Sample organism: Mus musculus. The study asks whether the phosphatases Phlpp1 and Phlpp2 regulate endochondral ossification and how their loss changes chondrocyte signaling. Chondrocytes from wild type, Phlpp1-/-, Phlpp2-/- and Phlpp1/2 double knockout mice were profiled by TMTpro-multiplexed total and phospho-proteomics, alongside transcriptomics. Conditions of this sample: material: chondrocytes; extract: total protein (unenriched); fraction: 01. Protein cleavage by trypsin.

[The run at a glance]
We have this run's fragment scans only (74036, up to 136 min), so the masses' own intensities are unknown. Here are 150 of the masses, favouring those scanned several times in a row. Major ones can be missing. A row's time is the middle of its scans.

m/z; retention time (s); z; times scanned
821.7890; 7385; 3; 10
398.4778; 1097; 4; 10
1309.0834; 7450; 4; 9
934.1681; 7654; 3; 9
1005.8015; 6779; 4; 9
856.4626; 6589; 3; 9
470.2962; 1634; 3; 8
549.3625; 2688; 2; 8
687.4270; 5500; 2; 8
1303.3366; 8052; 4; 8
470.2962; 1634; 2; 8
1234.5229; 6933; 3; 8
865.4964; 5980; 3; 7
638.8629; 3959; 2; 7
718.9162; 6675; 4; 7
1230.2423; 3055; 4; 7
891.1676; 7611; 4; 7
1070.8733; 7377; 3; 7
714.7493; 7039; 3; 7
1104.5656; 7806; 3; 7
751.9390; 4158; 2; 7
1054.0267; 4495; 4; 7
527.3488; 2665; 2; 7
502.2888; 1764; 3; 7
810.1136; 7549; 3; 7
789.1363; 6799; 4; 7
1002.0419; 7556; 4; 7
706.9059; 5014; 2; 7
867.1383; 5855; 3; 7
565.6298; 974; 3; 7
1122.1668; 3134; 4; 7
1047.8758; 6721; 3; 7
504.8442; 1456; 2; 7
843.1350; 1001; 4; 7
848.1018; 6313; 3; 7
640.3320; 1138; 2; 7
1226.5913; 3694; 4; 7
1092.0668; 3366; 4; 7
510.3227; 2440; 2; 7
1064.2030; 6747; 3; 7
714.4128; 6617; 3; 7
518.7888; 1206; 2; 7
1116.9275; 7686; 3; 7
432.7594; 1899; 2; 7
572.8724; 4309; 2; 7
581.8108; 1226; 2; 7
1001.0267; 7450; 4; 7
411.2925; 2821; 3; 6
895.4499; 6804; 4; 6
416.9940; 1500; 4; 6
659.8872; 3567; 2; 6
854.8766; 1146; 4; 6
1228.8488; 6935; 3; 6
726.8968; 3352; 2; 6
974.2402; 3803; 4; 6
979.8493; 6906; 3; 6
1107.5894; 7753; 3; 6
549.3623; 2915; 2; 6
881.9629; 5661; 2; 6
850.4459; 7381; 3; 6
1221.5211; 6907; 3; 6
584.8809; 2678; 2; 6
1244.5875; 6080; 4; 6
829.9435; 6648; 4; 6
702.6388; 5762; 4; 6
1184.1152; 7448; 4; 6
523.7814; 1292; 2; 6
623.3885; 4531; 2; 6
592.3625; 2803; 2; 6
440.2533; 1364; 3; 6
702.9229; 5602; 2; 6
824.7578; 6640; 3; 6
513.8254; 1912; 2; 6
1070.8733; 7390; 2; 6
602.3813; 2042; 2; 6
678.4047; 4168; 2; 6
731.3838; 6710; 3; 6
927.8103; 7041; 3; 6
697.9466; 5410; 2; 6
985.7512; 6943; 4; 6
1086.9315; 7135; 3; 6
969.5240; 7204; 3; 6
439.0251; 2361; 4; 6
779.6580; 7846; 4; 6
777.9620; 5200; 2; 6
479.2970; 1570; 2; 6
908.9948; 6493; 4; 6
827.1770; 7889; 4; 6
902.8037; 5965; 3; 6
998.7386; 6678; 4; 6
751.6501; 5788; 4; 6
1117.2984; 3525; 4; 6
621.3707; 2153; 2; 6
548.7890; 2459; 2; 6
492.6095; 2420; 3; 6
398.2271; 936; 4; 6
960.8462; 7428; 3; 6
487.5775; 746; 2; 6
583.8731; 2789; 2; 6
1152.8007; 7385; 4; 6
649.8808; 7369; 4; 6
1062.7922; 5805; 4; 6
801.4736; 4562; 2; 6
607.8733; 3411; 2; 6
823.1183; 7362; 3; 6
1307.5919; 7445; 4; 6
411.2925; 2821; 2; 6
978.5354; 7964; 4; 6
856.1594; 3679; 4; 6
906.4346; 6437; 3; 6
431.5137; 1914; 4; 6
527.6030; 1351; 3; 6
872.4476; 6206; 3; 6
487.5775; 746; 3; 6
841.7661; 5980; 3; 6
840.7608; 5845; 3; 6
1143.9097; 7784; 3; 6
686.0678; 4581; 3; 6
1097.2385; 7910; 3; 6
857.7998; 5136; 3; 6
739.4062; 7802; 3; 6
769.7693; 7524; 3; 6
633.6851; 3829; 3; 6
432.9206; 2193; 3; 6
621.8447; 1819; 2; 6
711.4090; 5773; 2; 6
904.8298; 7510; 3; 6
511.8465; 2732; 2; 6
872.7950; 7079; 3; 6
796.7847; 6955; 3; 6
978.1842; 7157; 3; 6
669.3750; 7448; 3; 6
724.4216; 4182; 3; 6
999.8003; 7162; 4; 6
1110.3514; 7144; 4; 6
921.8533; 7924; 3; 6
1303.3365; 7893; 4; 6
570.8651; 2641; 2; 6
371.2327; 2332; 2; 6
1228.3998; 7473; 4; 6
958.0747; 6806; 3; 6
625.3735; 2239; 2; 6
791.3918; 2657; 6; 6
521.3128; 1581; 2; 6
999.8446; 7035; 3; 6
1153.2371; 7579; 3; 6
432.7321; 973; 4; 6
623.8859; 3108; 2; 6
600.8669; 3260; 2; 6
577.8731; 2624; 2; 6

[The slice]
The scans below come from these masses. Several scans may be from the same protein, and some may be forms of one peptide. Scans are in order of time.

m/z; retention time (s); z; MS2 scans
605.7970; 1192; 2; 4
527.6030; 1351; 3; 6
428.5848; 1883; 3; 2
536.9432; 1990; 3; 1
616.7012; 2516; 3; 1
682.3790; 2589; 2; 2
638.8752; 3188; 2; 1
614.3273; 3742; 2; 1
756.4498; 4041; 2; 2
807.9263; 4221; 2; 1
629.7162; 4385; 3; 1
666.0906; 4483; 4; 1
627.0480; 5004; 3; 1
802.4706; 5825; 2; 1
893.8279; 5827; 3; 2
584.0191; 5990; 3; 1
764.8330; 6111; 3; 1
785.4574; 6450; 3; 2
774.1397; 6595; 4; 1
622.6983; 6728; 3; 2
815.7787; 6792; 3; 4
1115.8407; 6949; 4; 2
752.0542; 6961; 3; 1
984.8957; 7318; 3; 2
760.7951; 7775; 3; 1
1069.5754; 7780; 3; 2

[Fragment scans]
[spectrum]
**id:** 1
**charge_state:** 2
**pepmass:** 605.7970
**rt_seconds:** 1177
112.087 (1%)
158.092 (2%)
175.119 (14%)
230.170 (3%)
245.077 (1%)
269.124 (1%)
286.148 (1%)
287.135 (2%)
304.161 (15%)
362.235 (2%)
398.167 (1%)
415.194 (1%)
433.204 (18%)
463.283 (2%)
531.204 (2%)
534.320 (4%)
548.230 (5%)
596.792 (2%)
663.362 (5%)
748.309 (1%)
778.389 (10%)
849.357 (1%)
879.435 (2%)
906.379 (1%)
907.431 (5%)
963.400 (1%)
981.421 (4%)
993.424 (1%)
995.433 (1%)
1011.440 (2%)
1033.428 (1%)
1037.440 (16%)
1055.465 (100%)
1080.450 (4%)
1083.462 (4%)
Potential peptides: {"[TMTpro]-GTAEDEER": "99%"}
Source protein: Carnosine N-methyltransferase (Carnmt1, Q80UY1)
Identified fragments: 175.119 (y1), 304.161 (y2), 433.204 (y3), 548.230 (y4), 748.309 (y6), 849.357 (y7), 362.235 (b1), 463.283 (b2), 534.320 (b3), 663.362 (b4), 778.389 (b5), 907.431 (b6), 158.092 (y1-17), 286.148 (y2-18), 287.135 (y2-17), 415.194 (y3-18), 531.204 (y4-17), 879.435 (a6), 596.792 (parent-18^2), 112.087 (R-17 immonium)

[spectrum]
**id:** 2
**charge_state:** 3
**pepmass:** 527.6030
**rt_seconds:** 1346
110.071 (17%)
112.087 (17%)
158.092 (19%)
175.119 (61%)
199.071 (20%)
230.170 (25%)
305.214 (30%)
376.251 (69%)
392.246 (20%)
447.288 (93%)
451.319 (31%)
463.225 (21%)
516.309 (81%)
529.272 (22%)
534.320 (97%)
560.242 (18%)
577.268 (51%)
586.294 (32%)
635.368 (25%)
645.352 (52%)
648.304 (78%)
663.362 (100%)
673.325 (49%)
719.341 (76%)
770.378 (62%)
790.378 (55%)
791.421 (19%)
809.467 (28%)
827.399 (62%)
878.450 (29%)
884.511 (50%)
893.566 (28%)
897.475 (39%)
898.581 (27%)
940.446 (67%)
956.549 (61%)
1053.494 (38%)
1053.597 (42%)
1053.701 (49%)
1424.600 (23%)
Potential peptides: {"[TMTpro]-AASEQAAANSNSR": "99%"}
Source protein: Lipase maturation factor 2 (Lmf2, Q8C3X8)
Identified fragments: 175.119 (y1), 463.225 (y4), 577.268 (y5), 648.304 (y6), 719.341 (y7), 790.378 (y8), 376.251 (b1), 447.288 (b2), 534.320 (b3), 663.362 (b4), 791.421 (b5), 158.092 (y1-17), 560.242 (y5-17), 516.309 (b3-18), 645.352 (b4-18), 635.368 (a4), 112.087 (R-17 immonium), 305.214 (intact tag)

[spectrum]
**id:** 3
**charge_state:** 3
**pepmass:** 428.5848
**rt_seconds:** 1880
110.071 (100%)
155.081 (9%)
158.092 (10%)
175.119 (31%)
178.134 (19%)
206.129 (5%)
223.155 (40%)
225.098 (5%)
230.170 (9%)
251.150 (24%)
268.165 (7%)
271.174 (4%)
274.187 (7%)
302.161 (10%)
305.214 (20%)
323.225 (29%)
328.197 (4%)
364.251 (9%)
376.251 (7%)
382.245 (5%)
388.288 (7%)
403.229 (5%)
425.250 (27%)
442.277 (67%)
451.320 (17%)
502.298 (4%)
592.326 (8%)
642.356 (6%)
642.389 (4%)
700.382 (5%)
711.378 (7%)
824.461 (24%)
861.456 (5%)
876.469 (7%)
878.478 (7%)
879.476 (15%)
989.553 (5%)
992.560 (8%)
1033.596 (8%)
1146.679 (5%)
Potential peptides: {"[TMTpro]-HLSAEPGLR": "90%"}
Source protein: Lipase maturation factor 2 (Lmf2, Q8C3X8)
Identified fragments: 175.119 (y1), 642.356 (y6), 442.277 (b1), 642.389 (b3), 158.092 (y1-17), 271.174 (y2-17), 328.197 (y3-17), 425.250 (y4-17), 711.378 (y7-18), 824.461 (b5-18), 155.081 (int PG), 268.165 (int PGL), 110.071 (H immonium), 305.214 (intact tag)

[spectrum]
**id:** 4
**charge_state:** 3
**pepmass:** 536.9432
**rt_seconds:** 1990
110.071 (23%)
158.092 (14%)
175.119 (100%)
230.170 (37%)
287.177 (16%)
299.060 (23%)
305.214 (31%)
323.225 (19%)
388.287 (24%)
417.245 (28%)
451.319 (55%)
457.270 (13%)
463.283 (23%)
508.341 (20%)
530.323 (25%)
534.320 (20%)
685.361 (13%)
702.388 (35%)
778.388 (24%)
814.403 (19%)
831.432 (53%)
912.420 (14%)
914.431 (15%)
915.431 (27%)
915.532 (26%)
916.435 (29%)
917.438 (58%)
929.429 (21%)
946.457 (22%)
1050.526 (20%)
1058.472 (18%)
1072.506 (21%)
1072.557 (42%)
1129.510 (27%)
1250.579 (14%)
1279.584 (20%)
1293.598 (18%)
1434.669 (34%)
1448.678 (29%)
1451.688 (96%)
Against scan 1, the neutral mass is about 398.23 Da heavier. The peaks in common include scan 1's b2, b3, b5 and y1. Moved by the same mass: that scan's y2 to 702.388 (y5 here), y3 to 831.432 (y6 here), y4 to 946.457 (y7 here).
Potential peptides: {"[TMTpro]-GTAEDEERLER": "99%"}
Source protein: Carnosine N-methyltransferase (Carnmt1, Q80UY1)
Identified fragments: 175.119 (y1), 417.245 (y3), 287.177 (y4^2), 702.388 (y5), 831.432 (y6), 946.457 (y7), 463.283 (b2), 534.320 (b3), 778.388 (b5), 158.092 (y1-17), 685.361 (y5-17), 814.403 (y6-17), 929.429 (y7-17), 1058.472 (y8-17), 1129.510 (y9-17), 305.214 (intact tag)

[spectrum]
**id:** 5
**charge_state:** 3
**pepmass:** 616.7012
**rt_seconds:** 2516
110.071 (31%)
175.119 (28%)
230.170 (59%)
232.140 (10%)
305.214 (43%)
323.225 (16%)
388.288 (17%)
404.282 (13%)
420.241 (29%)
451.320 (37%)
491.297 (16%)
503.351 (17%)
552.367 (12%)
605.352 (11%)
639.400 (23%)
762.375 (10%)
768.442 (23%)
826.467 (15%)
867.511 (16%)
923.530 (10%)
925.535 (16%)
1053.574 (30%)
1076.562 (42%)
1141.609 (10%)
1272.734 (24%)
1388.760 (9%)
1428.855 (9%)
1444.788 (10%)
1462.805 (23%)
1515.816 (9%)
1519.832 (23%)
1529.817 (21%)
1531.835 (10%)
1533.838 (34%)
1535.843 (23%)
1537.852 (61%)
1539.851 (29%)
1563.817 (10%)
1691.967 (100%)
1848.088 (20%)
Potential peptides: {"[TMTpro]-DK[TMTpro]EVESTK[TMTpro]": "99%"}
Source protein: Biorientation of chromosomes in cell division protein 1-like 1 (Bod1l, E9Q6J5)
Identified fragments: 451.320 (y1), 552.367 (y2), 639.400 (y3), 768.442 (y4), 867.511 (y5), 1428.855 (y7), 420.241 (b1), 491.297 (b3^2), 605.352 (b5^2), 1848.088 (parent), 305.214 (intact tag)

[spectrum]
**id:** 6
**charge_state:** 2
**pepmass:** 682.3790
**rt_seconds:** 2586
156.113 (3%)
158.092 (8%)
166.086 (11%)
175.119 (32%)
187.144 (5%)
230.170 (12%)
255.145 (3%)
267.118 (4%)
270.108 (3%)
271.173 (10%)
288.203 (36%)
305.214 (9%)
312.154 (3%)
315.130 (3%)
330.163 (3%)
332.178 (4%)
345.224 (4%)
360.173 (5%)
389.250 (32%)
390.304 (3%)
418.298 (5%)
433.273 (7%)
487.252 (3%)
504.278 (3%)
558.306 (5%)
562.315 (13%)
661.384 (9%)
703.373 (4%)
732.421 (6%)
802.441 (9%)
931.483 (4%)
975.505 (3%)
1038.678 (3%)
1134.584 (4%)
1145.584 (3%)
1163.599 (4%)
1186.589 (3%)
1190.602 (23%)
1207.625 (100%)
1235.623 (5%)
Potential peptides: {"[TMTpro]-QEVAQDTLR": "99%"}
Source protein: Torsin-1A-interacting protein 2 (Tor1aip2, Q8BYU6)
Identified fragments: 175.119 (y1), 288.203 (y2), 389.250 (y3), 504.278 (y4), 703.373 (y6), 802.441 (y7), 931.483 (y8), 433.273 (b1), 562.315 (b2), 661.384 (b3), 732.421 (b4), 975.505 (b6), 158.092 (y1-17), 271.173 (y2-17), 487.252 (y4-17), 312.154 (int DTL-18), 315.130 (int AQD), 330.163 (int DTL), 305.214 (intact tag)

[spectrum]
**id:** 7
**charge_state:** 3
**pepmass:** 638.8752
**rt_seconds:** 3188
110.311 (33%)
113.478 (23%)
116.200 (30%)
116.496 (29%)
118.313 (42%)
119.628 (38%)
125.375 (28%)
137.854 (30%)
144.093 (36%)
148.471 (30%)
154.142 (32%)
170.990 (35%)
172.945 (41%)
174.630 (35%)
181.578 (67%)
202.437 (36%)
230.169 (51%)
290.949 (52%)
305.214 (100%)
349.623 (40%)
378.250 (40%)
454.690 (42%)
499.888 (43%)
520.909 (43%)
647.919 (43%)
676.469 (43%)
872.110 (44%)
Potential peptides: no reliable match

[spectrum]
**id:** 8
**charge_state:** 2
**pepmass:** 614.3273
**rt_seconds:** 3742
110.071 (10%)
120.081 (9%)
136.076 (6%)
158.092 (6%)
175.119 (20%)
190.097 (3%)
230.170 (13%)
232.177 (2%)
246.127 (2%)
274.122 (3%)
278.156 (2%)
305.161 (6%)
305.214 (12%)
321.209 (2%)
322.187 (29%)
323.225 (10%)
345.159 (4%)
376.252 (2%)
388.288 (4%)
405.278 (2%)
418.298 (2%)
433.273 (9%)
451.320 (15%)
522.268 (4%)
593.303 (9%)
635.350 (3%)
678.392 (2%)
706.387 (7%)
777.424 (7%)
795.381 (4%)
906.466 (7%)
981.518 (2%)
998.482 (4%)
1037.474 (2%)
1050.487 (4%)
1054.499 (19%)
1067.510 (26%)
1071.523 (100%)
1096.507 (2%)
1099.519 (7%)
Potential peptides: {"[TMTpro]-QC[Carbamidomethyl]LAEFR": "99%"}
Source protein: Probable rRNA-processing protein EBP2 (Ebna1bp2, Q9D903)
Identified fragments: 175.119 (y1), 322.187 (y2), 522.268 (y4), 635.350 (y5), 795.381 (y6), 433.273 (b1), 593.303 (b2), 706.387 (b3), 777.424 (b4), 906.466 (b5), 158.092 (y1-17), 305.161 (y2-17), 405.278 (a1), 678.392 (a3), 345.159 (int C[Carbamidomethyl]LA), 120.081 (F immonium), 305.214 (intact tag)

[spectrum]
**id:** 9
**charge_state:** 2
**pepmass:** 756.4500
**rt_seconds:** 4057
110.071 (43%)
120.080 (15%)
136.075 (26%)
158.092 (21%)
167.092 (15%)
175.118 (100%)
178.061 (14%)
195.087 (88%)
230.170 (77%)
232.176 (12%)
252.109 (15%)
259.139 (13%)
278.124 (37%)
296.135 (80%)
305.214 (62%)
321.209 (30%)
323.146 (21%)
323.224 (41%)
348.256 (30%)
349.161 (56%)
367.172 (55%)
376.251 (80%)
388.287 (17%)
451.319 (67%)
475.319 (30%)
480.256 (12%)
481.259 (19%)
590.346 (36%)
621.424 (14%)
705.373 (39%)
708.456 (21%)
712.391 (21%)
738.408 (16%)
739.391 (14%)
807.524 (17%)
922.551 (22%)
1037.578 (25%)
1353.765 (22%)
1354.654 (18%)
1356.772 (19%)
Potential peptides: {"[TMTpro]-AVN[Deamidated]DVSGLK[TMTpro]": "99%"}
Source protein: Probable rRNA-processing protein EBP2 (Ebna1bp2, Q9D903)
Identified fragments: 451.319 (y1), 621.424 (y3), 708.456 (y4), 807.524 (y5), 922.551 (y6), 1037.578 (y7), 376.251 (b1), 475.319 (b2), 590.346 (b3), 705.373 (b4), 348.256 (a1), 305.214 (intact tag)

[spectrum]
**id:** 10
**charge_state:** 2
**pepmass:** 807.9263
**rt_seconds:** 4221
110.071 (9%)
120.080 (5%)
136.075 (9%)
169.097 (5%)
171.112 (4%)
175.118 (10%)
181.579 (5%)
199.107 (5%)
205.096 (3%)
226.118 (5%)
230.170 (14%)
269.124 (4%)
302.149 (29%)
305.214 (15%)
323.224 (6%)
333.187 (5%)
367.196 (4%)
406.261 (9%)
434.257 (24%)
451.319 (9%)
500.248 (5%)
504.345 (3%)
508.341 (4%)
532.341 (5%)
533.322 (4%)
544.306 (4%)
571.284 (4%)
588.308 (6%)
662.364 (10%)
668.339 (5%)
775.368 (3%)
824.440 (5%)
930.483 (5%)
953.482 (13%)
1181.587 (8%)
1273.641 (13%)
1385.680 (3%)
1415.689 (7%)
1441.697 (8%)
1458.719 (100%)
Potential peptides: {"[TMTpro]-EVEERPAPTPW": "99%"}
Source protein: Actin-related protein 2/3 complex subunit 1B (Arpc1b, Q9WV32)
Identified fragments: 205.096 (y1), 302.149 (y2), 500.248 (y4), 571.284 (y5), 668.339 (y6), 824.440 (y7), 953.482 (y8), 1181.587 (y10), 434.257 (b1), 533.322 (b2), 662.364 (b3), 930.483 (b5-17), 406.261 (a1), 367.196 (int PAPT), 305.214 (intact tag)

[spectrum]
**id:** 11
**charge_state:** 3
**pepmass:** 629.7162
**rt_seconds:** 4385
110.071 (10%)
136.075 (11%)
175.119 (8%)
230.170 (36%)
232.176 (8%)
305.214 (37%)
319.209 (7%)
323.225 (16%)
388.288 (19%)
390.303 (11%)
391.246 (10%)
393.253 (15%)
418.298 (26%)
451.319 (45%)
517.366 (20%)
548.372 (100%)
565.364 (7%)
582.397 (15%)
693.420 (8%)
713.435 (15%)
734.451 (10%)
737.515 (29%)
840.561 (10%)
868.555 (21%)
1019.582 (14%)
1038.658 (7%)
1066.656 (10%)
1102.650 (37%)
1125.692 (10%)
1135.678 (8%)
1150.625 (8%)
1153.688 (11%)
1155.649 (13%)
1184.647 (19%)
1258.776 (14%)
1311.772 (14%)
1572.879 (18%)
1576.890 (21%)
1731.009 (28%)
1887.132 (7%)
Potential peptides: {"[TMTpro]-K[TMTpro]MPTSWPK[TMTpro]": "99%"}
Source protein: Lipase maturation factor 2 (Lmf2, Q8C3X8)
Identified fragments: 451.319 (y1), 548.372 (y2), 734.451 (y3), 1019.582 (y6), 1150.625 (y7), 737.515 (b1), 868.555 (b2), 1066.656 (b4), 1153.688 (b5), 1135.678 (b5-18), 840.561 (a2), 1038.658 (a4), 1125.692 (a5), 1887.132 (parent), 305.214 (intact tag)

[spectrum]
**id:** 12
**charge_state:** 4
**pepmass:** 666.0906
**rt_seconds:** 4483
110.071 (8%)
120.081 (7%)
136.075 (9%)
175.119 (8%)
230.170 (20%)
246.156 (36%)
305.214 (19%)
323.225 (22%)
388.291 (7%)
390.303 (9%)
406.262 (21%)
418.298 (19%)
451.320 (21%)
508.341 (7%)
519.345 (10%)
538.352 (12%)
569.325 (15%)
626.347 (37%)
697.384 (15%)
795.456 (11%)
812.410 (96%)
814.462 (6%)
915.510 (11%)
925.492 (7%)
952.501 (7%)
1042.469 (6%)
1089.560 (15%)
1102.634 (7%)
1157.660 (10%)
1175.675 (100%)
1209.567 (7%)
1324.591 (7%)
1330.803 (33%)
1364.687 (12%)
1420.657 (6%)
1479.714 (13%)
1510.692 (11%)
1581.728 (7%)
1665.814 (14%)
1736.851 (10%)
Potential peptides: no peptide assigned

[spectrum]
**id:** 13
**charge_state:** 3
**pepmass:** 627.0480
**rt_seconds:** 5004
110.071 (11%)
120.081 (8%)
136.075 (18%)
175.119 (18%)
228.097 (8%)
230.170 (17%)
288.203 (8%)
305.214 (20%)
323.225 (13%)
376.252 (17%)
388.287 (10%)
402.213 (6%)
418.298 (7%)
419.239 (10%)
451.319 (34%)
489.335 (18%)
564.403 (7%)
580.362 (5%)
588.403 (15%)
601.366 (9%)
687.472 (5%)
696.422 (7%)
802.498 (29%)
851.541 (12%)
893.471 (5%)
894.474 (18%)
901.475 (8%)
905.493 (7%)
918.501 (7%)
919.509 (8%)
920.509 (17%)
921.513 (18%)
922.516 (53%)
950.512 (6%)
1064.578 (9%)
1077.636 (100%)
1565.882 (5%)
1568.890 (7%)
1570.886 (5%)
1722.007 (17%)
Potential peptides: {"[TMTpro]-ALVVDPEK[TMTpro]PFR": "99%"}
Source protein: EH domain-containing protein 2 (Ehd2, Q8BH64)
Identified fragments: 175.119 (y1), 419.239 (y3), 851.541 (y4), 1077.636 (y6), 376.252 (b1), 489.335 (b2), 588.403 (b3), 687.472 (b4), 802.498 (b5), 402.213 (y3-17), 120.081 (F immonium), 305.214 (intact tag)

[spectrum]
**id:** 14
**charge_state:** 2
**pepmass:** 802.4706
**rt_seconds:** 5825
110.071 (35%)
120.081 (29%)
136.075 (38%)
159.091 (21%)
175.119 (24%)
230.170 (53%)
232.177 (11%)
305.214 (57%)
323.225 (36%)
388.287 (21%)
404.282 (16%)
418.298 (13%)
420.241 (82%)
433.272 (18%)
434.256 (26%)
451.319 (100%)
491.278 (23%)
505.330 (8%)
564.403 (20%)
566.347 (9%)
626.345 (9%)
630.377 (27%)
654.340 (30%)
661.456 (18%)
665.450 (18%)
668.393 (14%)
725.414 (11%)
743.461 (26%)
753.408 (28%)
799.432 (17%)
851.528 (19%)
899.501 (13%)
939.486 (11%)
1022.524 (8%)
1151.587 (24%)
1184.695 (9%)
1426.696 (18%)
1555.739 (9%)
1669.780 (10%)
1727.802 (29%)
Potential peptides: {"[TMTpro]-N[Deamidated]AYVWTLK[TMTpro]": "99%"}
Source protein: Actin-related protein 2/3 complex subunit 1B (Arpc1b, Q9WV32)
Identified fragments: 451.319 (y1), 564.403 (y2), 665.450 (y3), 851.528 (y4), 1184.695 (y7), 420.241 (b1), 491.278 (b2), 654.340 (b3), 753.408 (b4), 939.486 (b5), 1022.524 (b6-18), 626.345 (a3), 725.414 (a4), 136.075 (Y immonium), 159.091 (W immonium), 305.214 (intact tag)

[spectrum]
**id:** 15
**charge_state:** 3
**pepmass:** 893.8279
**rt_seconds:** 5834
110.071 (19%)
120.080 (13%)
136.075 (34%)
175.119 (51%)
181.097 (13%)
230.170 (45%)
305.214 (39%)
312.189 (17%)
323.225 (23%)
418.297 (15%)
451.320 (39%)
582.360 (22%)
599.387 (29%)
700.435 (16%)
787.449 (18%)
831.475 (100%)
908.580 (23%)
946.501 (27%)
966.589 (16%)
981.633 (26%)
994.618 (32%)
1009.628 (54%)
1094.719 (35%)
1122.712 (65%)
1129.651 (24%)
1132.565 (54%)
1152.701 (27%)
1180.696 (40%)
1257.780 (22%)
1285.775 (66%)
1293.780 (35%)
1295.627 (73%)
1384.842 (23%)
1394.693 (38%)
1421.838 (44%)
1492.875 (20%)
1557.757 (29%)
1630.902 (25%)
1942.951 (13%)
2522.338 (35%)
Potential peptides: {"[TMTpro]-K[TMTpro]GNTLYVYGEDMTPTLLR": "99%"}
Source protein: Negative elongation factor E (Nelfe, P19426)
Identified fragments: 175.119 (y1), 599.387 (y5), 700.435 (y6), 831.475 (y7), 946.501 (y8), 1132.565 (y10), 1295.627 (y11), 1394.693 (y12), 1557.757 (y13), 1942.951 (y17), 908.580 (b3), 1009.628 (b4), 1122.712 (b5), 1285.775 (b6), 1384.842 (b7), 582.360 (y5-17), 981.633 (a4), 1094.719 (a5), 1257.780 (a6), 312.189 (int PTL), 136.075 (Y immonium), 305.214 (intact tag)

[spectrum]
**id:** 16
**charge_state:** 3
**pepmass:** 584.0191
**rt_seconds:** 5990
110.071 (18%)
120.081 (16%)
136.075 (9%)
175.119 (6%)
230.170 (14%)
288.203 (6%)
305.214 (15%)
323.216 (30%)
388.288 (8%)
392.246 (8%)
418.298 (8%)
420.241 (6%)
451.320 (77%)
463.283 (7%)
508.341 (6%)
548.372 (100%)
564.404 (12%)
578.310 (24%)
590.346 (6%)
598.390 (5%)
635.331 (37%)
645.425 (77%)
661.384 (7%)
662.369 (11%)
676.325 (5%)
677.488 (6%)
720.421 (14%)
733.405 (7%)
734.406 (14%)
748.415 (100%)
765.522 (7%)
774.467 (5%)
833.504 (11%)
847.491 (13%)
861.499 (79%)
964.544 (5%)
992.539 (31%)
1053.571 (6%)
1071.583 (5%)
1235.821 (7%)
Potential peptides: {"[TMTpro]-SAN[Deamidated]GLLMLPPK[TMTpro]": "99%"}
Source protein: Gephyrin (Gphn, Q8BUV3)
Identified fragments: 451.320 (y1), 548.372 (y2), 645.425 (y3), 323.216 (y3^2), 392.246 (b1), 463.283 (b2), 578.310 (b3), 635.331 (b4), 748.415 (b5), 861.499 (b6), 992.539 (b7), 720.421 (a5), 833.504 (a6), 964.544 (a7), 305.214 (intact tag)

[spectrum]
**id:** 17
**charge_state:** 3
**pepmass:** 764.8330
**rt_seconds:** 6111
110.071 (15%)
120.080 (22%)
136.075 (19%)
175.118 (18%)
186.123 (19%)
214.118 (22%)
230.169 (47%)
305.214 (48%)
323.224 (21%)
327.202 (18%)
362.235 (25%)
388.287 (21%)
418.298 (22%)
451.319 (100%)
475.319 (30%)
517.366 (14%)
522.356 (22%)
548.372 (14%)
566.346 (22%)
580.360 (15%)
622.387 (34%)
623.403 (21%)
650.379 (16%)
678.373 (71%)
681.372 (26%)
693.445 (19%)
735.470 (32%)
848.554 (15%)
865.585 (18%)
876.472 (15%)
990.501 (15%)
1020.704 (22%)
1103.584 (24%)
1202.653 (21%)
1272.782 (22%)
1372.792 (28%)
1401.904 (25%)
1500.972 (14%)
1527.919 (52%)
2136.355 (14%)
Potential peptides: {"[TMTpro]-GLLK[TMTpro]PGLNVVLEK[TMTpro]": "99%"}
Source protein: Probable rRNA-processing protein EBP2 (Ebna1bp2, Q9D903)
Identified fragments: 451.319 (y1), 580.360 (y2), 693.445 (y3), 1272.782 (y9), 362.235 (b1), 475.319 (b2), 1020.704 (b4), 1401.904 (b8), 1500.972 (b9), 848.554 (b11-17^2), 327.202 (int LNV), 305.214 (intact tag)

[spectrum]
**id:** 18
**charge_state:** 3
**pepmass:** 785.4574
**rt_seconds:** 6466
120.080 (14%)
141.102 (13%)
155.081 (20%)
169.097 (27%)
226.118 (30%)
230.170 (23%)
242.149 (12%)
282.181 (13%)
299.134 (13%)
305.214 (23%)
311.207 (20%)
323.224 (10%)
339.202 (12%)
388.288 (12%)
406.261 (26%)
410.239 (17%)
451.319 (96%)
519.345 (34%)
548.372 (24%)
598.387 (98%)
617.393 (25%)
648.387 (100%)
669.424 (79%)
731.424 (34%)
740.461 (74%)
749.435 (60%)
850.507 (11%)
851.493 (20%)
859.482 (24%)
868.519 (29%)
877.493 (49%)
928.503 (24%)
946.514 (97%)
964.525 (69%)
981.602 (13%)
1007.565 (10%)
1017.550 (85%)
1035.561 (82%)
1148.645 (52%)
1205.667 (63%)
Potential peptides: {"[TMTpro]-TLETQSALGPALQAAFK[TMTpro]": "99%"}
Source protein: Protein transport protein Sec24A (Sec24a, Q3U2P1)
Identified fragments: 451.319 (y1), 598.387 (y2), 669.424 (y3), 740.461 (y4), 868.519 (y5), 981.602 (y6), 406.261 (b1), 519.345 (b2), 648.387 (b3), 749.435 (b4), 877.493 (b5), 964.525 (b6), 1035.561 (b7), 1148.645 (b8), 1205.667 (b9), 851.493 (y5-17), 731.424 (b4-18), 859.482 (b5-18), 946.514 (b6-18), 1017.550 (b7-18), 1007.565 (a7), 141.102 (int PA-28), 155.081 (int GP), 169.097 (int PA), 226.118 (int GPA), 242.149 (int LQ), 282.181 (int PAL), 339.202 (int ALGP), 410.239 (int PALQ), 120.080 (F immonium), 305.214 (intact tag)

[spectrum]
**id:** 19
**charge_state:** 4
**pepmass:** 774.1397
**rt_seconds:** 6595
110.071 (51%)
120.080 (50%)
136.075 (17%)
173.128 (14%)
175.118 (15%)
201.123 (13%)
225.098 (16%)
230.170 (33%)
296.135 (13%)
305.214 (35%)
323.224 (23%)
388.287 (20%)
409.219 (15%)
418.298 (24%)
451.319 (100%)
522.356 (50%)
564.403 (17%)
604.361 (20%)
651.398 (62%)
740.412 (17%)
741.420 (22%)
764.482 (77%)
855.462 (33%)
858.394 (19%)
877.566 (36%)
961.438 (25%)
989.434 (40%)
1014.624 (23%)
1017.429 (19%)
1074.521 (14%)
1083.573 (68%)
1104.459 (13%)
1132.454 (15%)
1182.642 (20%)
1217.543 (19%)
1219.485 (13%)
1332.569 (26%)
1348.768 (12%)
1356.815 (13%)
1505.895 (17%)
Potential peptides: {"LSDVDRDGMLDDEEFALASHLIEAK[TMTpro]": "99%"}
Source protein: EH domain-containing protein 2 (Ehd2, Q8BH64)
Identified fragments: 451.319 (y1), 522.356 (y2), 651.398 (y3), 764.482 (y4), 877.566 (y5), 1014.624 (y6), 1356.815 (y10), 201.123 (b2), 858.394 (b8), 989.434 (b9), 1217.543 (b11), 1332.569 (b12), 173.128 (a2), 961.438 (a9), 225.098 (int SH), 296.135 (int ASH), 409.219 (int LASH), 110.071 (H immonium), 120.080 (F immonium), 305.214 (intact tag)

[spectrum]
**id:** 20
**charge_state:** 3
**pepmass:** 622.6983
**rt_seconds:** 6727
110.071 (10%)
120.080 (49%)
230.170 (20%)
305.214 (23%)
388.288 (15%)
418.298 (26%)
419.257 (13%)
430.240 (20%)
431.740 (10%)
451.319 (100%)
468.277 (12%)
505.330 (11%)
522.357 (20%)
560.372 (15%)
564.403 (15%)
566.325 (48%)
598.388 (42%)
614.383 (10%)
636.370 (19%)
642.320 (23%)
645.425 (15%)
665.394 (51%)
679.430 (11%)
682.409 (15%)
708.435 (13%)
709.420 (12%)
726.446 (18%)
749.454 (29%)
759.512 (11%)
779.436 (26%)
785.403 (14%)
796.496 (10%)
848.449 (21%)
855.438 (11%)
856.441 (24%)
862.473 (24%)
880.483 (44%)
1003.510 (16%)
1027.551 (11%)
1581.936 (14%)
Potential peptides: {"[TMTpro]-NFVNTFIQFK[TMTpro]": "99%"}
Source protein: Chromodomain Y-like protein (Cdyl, Q9WTK2)
Identified fragments: 451.319 (y1), 598.388 (y2), 726.446 (y3), 419.257 (b1), 566.325 (b2), 665.394 (b3), 779.436 (b4), 880.483 (b5), 1027.551 (b6), 708.435 (y3-18), 709.420 (y3-17), 862.473 (b5-18), 120.080 (F immonium), 305.214 (intact tag)

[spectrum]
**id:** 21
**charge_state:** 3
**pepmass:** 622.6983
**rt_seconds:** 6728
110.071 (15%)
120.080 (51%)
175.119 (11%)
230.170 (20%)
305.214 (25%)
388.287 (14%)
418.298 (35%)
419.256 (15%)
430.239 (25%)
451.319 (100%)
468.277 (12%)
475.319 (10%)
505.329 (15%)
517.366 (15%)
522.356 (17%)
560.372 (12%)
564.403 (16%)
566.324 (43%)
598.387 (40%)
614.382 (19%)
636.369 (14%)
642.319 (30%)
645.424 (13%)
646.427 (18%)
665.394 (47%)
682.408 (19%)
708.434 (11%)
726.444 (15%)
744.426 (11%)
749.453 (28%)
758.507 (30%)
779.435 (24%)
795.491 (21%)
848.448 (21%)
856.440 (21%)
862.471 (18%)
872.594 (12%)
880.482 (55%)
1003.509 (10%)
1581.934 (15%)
The same precursor as scan 20 and at about the same time. Recurring here: that scan's b1, b2, b3, b4, b5, y1, y2 and y3.
Potential peptides: {"[TMTpro]-NFVNTFIQFK[TMTpro]": "99%"}
Source protein: Chromodomain Y-like protein (Cdyl, Q9WTK2)
Identified fragments: 451.319 (y1), 598.387 (y2), 726.444 (y3), 419.256 (b1), 566.324 (b2), 665.394 (b3), 779.435 (b4), 880.482 (b5), 708.434 (y3-18), 862.471 (b5-18), 120.080 (F immonium), 305.214 (intact tag)

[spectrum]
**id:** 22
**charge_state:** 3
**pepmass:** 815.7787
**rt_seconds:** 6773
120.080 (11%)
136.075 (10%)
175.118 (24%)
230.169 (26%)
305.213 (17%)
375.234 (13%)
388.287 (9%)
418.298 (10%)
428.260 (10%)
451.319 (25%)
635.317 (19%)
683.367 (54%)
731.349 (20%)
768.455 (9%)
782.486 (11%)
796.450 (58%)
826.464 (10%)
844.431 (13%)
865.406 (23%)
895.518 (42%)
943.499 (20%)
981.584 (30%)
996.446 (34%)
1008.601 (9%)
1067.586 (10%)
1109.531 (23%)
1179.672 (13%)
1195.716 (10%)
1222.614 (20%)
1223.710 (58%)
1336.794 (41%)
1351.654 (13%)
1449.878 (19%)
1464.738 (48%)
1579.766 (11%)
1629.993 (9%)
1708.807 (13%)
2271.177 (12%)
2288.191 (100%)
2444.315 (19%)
Potential peptides: {"[TMTpro]-K[TMTpro]EDLELIMTEMEISR": "99%"}
Source protein: Huntingtin-interacting protein K (Hypk, Q9CR41)
Identified fragments: 175.118 (y1), 375.234 (y3), 635.317 (y5), 865.406 (y7), 996.446 (y8), 1109.531 (y9), 1222.614 (y10), 1351.654 (y11), 1464.738 (y12), 1579.766 (y13), 1708.807 (y14), 981.584 (b3), 1223.710 (b5), 1336.794 (b6), 1449.878 (b7), 1195.716 (a5), 305.213 (intact tag)
Another precursor seems to contribute: [TMTpro]-TYNIVLGSGQVVLGMDM[Oxidation]GLR (3+, m/z 815.11): 683.367 (b3), 796.450 (b4), 895.518 (b5), 1008.601 (b6)

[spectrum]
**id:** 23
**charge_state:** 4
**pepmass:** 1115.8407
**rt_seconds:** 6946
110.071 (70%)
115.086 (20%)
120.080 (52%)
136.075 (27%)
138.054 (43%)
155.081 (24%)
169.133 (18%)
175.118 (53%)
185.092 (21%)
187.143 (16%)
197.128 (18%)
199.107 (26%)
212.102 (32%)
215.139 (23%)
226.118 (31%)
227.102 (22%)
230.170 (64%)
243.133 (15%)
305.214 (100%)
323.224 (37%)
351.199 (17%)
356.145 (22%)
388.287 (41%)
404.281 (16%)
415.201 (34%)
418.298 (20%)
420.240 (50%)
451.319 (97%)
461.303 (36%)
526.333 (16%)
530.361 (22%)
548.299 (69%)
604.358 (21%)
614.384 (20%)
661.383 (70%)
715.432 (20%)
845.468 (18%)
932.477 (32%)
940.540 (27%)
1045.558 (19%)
Potential peptides: {"[TMTpro]-DQIPSP[Oxidation]GLMVFPK[TMTpro]PQTALEYTFSMSEPQTYK[TMTpro] with an M+1 precursor": "50%", "[TMTpro]-DQIPSPGLM[Oxidation]VFPK[TMTpro]PQTALEYTFSMSEPQTYK[TMTpro] with an M+1 precursor": "20%", "[TMTpro]-DQIPSPGLMVFPK[TMTpro]PQTALEYTFSM[Oxidation]SEPQTYK[TMTpro] with an M+1 precursor": "10%"}
The peaks do not settle the modification site.
Source protein: Sodium/potassium-transporting ATPase subunit beta-3 (Atp1b3, P97370)
Identified fragments (best match): 451.319 (y1), 614.384 (y2), 715.432 (y3), 940.540 (y5), 420.240 (b1), 548.299 (b2), 661.383 (b3), 845.468 (b5), 415.201 (int P[Oxidation]GLM), 120.080 (F immonium), 136.075 (Y immonium), 305.214 (intact tag)

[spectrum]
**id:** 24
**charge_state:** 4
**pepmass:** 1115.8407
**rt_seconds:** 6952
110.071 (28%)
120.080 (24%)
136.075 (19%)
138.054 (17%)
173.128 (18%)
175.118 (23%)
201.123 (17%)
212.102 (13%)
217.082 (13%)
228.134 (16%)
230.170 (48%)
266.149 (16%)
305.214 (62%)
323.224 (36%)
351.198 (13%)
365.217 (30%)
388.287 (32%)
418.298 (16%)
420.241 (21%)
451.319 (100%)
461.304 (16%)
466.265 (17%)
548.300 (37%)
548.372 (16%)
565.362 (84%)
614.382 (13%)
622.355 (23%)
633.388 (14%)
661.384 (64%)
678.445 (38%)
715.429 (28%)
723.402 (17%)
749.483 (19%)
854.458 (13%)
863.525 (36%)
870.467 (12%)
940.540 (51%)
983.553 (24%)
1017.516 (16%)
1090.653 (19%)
Potential peptides: {"[TMTpro]-DQIPSP[Oxidation]GLMVFPK[TMTpro]PQTALEYTFSMSEPQTYK[TMTpro] with an M+1 precursor": "35%", "[TMTpro]-DQIPSPGLM[Oxidation]VFPK[TMTpro]PQTALEYTFSMSEPQTYK[TMTpro] with an M+1 precursor": "15%", "[TMTpro]-DQIPSPGLMVFPK[TMTpro]PQTALEYTFSM[Oxidation]SEPQTYK[TMTpro] with an M+1 precursor": "5%"}
The peaks do not settle the modification site.
Source protein: Sodium/potassium-transporting ATPase subunit beta-3 (Atp1b3, P97370), if the peptide is right
Identified fragments (best match): 451.319 (y1), 614.382 (y2), 715.429 (y3), 940.540 (y5), 420.241 (b1), 548.300 (b2), 661.384 (b3), 633.388 (a3), 120.080 (F immonium), 136.075 (Y immonium), 305.214 (intact tag)

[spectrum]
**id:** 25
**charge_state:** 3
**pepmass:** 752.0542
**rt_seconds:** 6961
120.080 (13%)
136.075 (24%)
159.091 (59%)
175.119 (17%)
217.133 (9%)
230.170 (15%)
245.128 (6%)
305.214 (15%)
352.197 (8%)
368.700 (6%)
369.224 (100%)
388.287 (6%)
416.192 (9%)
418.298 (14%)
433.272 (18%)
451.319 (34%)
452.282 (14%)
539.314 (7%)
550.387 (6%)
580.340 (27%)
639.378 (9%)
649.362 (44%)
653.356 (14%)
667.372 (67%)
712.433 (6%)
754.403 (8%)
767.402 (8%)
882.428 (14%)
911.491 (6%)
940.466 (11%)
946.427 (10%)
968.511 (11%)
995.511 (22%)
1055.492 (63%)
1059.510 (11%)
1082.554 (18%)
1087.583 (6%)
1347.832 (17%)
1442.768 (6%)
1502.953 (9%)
Potential peptides: {"[TMTpro]-GAFSPFGNIIDLSM[Oxidation]DPPR": "99%"}
Source protein: Negative elongation factor E (Nelfe, P19426)
Identified fragments: 175.119 (y1), 369.224 (y3), 946.427 (y8), 1059.510 (y9), 433.272 (b2), 580.340 (b3), 667.372 (b4), 911.491 (b6), 968.511 (b7), 1082.554 (b8), 352.197 (y3-17), 767.402 (y7-64), 882.428 (y8-64), 995.511 (y9-64), 649.362 (b4-18), 639.378 (a4), 217.133 (int PF-28), 245.128 (int PF), 416.192 (int PFGN), 120.080 (F immonium), 305.214 (intact tag)

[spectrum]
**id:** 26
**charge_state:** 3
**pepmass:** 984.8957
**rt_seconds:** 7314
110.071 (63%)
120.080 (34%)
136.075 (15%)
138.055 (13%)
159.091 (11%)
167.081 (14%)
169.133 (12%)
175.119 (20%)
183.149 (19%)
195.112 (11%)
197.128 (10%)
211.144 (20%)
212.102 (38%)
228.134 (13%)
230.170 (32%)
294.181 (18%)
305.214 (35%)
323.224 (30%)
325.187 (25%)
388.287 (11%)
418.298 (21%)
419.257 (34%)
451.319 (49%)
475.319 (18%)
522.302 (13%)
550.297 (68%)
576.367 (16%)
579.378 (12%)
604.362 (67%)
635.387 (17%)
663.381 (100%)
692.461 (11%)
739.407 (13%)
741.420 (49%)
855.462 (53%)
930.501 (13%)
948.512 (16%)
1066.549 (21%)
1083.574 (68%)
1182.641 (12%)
Potential peptides: {"[TMTpro]-NMLPSTPLQPPVPNLLEDIQK[TMTpro]": "90%"}
Source protein: Protein transport protein Sec24A (Sec24a, Q3U2P1)
Identified fragments: 451.319 (y1), 579.378 (y2), 692.461 (y3), 419.257 (b1), 550.297 (b2), 663.381 (b3), 948.512 (b6), 930.501 (b6-18), 522.302 (a2), 635.387 (a3), 294.181 (int PPV), 325.187 (int PNL), 305.214 (intact tag)

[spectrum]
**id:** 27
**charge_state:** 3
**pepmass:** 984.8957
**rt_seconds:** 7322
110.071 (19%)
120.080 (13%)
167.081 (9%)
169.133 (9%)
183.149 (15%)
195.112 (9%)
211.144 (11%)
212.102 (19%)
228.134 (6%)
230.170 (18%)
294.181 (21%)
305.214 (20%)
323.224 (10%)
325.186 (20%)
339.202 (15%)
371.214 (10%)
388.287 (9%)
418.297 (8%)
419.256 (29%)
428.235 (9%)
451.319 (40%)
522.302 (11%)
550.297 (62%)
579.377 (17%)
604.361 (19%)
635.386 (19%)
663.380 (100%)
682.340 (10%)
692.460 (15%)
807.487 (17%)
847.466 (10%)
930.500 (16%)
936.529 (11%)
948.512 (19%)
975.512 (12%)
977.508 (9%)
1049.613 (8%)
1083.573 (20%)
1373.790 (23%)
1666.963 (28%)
The same precursor as scan 26 and at about the same time. Recurring here: scan 26's b1, b2, b3, b6, y1, y2 and y3.
Potential peptides: {"[TMTpro]-NMLPSTPLQPPVPNLLEDIQK[TMTpro]": "99%"}
Source protein: Protein transport protein Sec24A (Sec24a, Q3U2P1)
Identified fragments: 451.319 (y1), 579.377 (y2), 692.460 (y3), 807.487 (y4), 936.529 (y5), 1049.613 (y6), 1373.790 (y9), 1666.963 (y12), 419.256 (b1), 550.297 (b2), 663.380 (b3), 847.466 (b5), 948.512 (b6), 930.500 (b6-18), 522.302 (a2), 635.386 (a3), 183.149 (int LP-28), 195.112 (int PP), 211.144 (int LP), 212.102 (int PN), 228.134 (int NL), 294.181 (int PPV), 325.186 (int PNL), 339.202 (int PLQ), 682.340 (int PNLLED), 305.214 (intact tag)

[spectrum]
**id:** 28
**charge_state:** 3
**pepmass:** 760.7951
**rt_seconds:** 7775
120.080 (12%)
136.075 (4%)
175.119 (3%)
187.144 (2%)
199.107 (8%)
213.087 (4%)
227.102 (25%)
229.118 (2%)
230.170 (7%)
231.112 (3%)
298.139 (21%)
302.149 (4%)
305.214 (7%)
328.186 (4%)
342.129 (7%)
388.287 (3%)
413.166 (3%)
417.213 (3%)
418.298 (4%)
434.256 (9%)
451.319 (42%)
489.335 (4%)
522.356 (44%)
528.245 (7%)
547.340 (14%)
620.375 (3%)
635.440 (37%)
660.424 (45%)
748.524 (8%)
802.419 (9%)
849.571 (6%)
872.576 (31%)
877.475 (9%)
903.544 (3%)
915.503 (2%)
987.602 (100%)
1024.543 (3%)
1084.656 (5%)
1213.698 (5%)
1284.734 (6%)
Potential peptides: {"[TMTpro]-ELLVLDPEAFTILAK[TMTpro]": "99%"}
Source protein: BBSome complex member BBS1 (Bbs1, Q3V3N7)
Identified fragments: 451.319 (y1), 522.356 (y2), 635.440 (y3), 748.524 (y4), 849.571 (y5), 434.256 (b1), 547.340 (b2), 660.424 (b3), 872.576 (b5), 987.602 (b6), 1084.656 (b7), 1213.698 (b8), 1284.734 (b9), 199.107 (int PE-28), 213.087 (int DP), 227.102 (int PE), 229.118 (int LD), 298.139 (int PEA), 328.186 (int VLD), 342.129 (int DPE), 413.166 (int DPEA), 120.080 (F immonium), 305.214 (intact tag)

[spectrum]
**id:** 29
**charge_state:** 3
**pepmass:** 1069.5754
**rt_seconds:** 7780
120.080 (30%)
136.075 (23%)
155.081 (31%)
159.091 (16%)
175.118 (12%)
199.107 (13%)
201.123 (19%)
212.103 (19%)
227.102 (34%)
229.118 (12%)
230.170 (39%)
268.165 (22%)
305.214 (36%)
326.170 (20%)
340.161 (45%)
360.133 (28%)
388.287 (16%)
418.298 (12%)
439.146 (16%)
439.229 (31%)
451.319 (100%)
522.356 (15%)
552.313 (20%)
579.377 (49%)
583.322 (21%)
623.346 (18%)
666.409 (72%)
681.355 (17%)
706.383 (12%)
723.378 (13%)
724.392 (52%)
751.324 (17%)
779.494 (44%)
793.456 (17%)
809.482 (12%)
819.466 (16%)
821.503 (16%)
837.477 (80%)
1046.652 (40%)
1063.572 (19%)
Potential peptides: {"FMC[Carbamidomethyl]AQLPNQVLESISIIDTPGILSGAK[TMTpro]": "90%"}
Source protein: EH domain-containing protein 2 (Ehd2, Q8BH64)
Identified fragments: 451.319 (y1), 522.356 (y2), 579.377 (y3), 666.409 (y4), 779.494 (y5), 1046.652 (y8), 439.146 (b3), 751.324 (b6), 1063.572 (parent-18^3), 268.165 (int PGI), 340.161 (int PNQ), 360.133 (int C[Carbamidomethyl]AQ), 439.229 (int PNQV), 552.313 (int PNQVL), 681.355 (int PNQVLE), 120.080 (F immonium), 305.214 (intact tag)

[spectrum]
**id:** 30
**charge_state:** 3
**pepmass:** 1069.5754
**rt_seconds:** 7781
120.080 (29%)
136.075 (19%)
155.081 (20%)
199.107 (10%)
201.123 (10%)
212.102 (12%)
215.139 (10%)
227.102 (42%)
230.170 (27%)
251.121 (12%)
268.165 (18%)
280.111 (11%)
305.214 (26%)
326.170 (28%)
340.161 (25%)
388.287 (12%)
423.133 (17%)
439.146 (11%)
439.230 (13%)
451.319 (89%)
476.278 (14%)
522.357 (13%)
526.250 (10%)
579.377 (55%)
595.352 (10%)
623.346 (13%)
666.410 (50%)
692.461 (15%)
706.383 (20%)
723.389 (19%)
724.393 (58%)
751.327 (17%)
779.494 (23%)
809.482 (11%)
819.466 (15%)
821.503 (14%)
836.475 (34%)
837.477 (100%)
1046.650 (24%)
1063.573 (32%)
Same precursor as scan 29 and at about the same time. Shared peaks include that scan's b3, b6, y1, y2, y3, y4, y5 and y8.
Potential peptides: {"FMC[Carbamidomethyl]AQLPNQVLESISIIDTPGILSGAK[TMTpro]": "90%"}
Source protein: EH domain-containing protein 2 (Ehd2, Q8BH64)
Identified fragments: 451.319 (y1), 522.357 (y2), 579.377 (y3), 666.410 (y4), 779.494 (y5), 1046.650 (y8), 439.146 (b3), 751.327 (b6), 251.121 (a2), 1063.573 (parent-18^3), 268.165 (int PGI), 340.161 (int PNQ), 439.230 (int PNQV), 120.080 (F immonium), 305.214 (intact tag)

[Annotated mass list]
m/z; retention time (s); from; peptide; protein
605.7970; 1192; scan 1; [TMTpro]-GTAEDEER; Carnmt1
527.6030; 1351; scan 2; [TMTpro]-AASEQAAANSNSR; Lmf2
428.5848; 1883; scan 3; [TMTpro]-HLSAEPGLR; Lmf2
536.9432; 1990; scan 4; [TMTpro]-GTAEDEERLER; Carnmt1
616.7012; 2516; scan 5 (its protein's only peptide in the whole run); [TMTpro]-DK[TMTpro]EVESTK[TMTpro]; Bod1l (rests on one peptide)
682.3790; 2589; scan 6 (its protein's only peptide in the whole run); [TMTpro]-QEVAQDTLR; Tor1aip2 (rests on one peptide)
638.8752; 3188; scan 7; unknown; -
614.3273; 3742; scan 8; [TMTpro]-QC[Carbamidomethyl]LAEFR; Ebna1bp2
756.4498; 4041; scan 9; [TMTpro]-AVN[Deamidated]DVSGLK[TMTpro]; Ebna1bp2
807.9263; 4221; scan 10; [TMTpro]-EVEERPAPTPW; Arpc1b
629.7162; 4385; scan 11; [TMTpro]-K[TMTpro]MPTSWPK[TMTpro]; Lmf2
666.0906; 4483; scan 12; unknown; -
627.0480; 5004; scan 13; [TMTpro]-ALVVDPEK[TMTpro]PFR; Ehd2
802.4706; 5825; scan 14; [TMTpro]-N[Deamidated]AYVWTLK[TMTpro]; Arpc1b
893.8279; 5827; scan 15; [TMTpro]-K[TMTpro]GNTLYVYGEDMTPTLLR; Nelfe
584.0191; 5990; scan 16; [TMTpro]-SAN[Deamidated]GLLMLPPK[TMTpro]; Gphn
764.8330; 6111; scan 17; [TMTpro]-GLLK[TMTpro]PGLNVVLEK[TMTpro]; Ebna1bp2
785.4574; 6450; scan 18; [TMTpro]-TLETQSALGPALQAAFK[TMTpro]; Sec24a
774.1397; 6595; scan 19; LSDVDRDGMLDDEEFALASHLIEAK[TMTpro]; Ehd2
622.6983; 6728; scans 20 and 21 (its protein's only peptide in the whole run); [TMTpro]-NFVNTFIQFK[TMTpro]; Cdyl (rests on one peptide)
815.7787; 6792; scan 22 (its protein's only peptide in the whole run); [TMTpro]-K[TMTpro]EDLELIMTEMEISR; Hypk (rests on one peptide)
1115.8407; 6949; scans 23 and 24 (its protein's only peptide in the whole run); [TMTpro]-DQIPSP[Oxidation]GLMVFPK[TMTpro]PQTALEYTFSMSEPQTYK[TMTpro] with an M+1 precursor (site uncertain); Atp1b3 (rests on one peptide)
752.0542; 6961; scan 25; [TMTpro]-GAFSPFGNIIDLSM[Oxidation]DPPR; Nelfe
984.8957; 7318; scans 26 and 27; [TMTpro]-NMLPSTPLQPPVPNLLEDIQK[TMTpro]; Sec24a
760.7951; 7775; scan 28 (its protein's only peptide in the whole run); [TMTpro]-ELLVLDPEAFTILAK[TMTpro]; Bbs1 (rests on one peptide)
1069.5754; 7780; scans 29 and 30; FMC[Carbamidomethyl]AQLPNQVLESISIIDTPGILSGAK[TMTpro]; Ehd2

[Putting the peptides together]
- Scans 1 and 4: 2 peptides of Carnosine N-methyltransferase (Carnmt1, Q80UY1). These scans cover residues 44-54 of its 400 residues.
- Scans 2, 3 and 11: 3 peptides of Lipase maturation factor 2 (Lmf2, Q8C3X8). These scans cover residues 289-297, 301-308 and 681-693 of its 702 residues.
- Scans 8, 9 and 17: 3 peptides of Probable rRNA-processing protein EBP2 (Ebna1bp2, Q9D903). These scans cover residues 30-42 and 46-61 of its 306 residues.
- Scans 10 and 14: 2 peptides of Actin-related protein 2/3 complex subunit 1B (Arpc1b, Q9WV32). These scans cover residues 75-82 and 175-185 of its 372 residues.
- Scans 13, 19, 29 and 30: 3 peptides of EH domain-containing protein 2 (Ehd2, Q8BH64). These scans cover residues 113-123, 136-162 and 492-516 of its 543 residues.
- Scans 15 and 25: 2 peptides of Negative elongation factor E (Nelfe, P19426). These scans cover residues 264-299 of its 375 residues.
- Scans 18, 26 and 27: 2 peptides of Protein transport protein Sec24A (Sec24a, Q3U2P1). These scans cover residues 355-375 and 606-622 of its 1090 residues.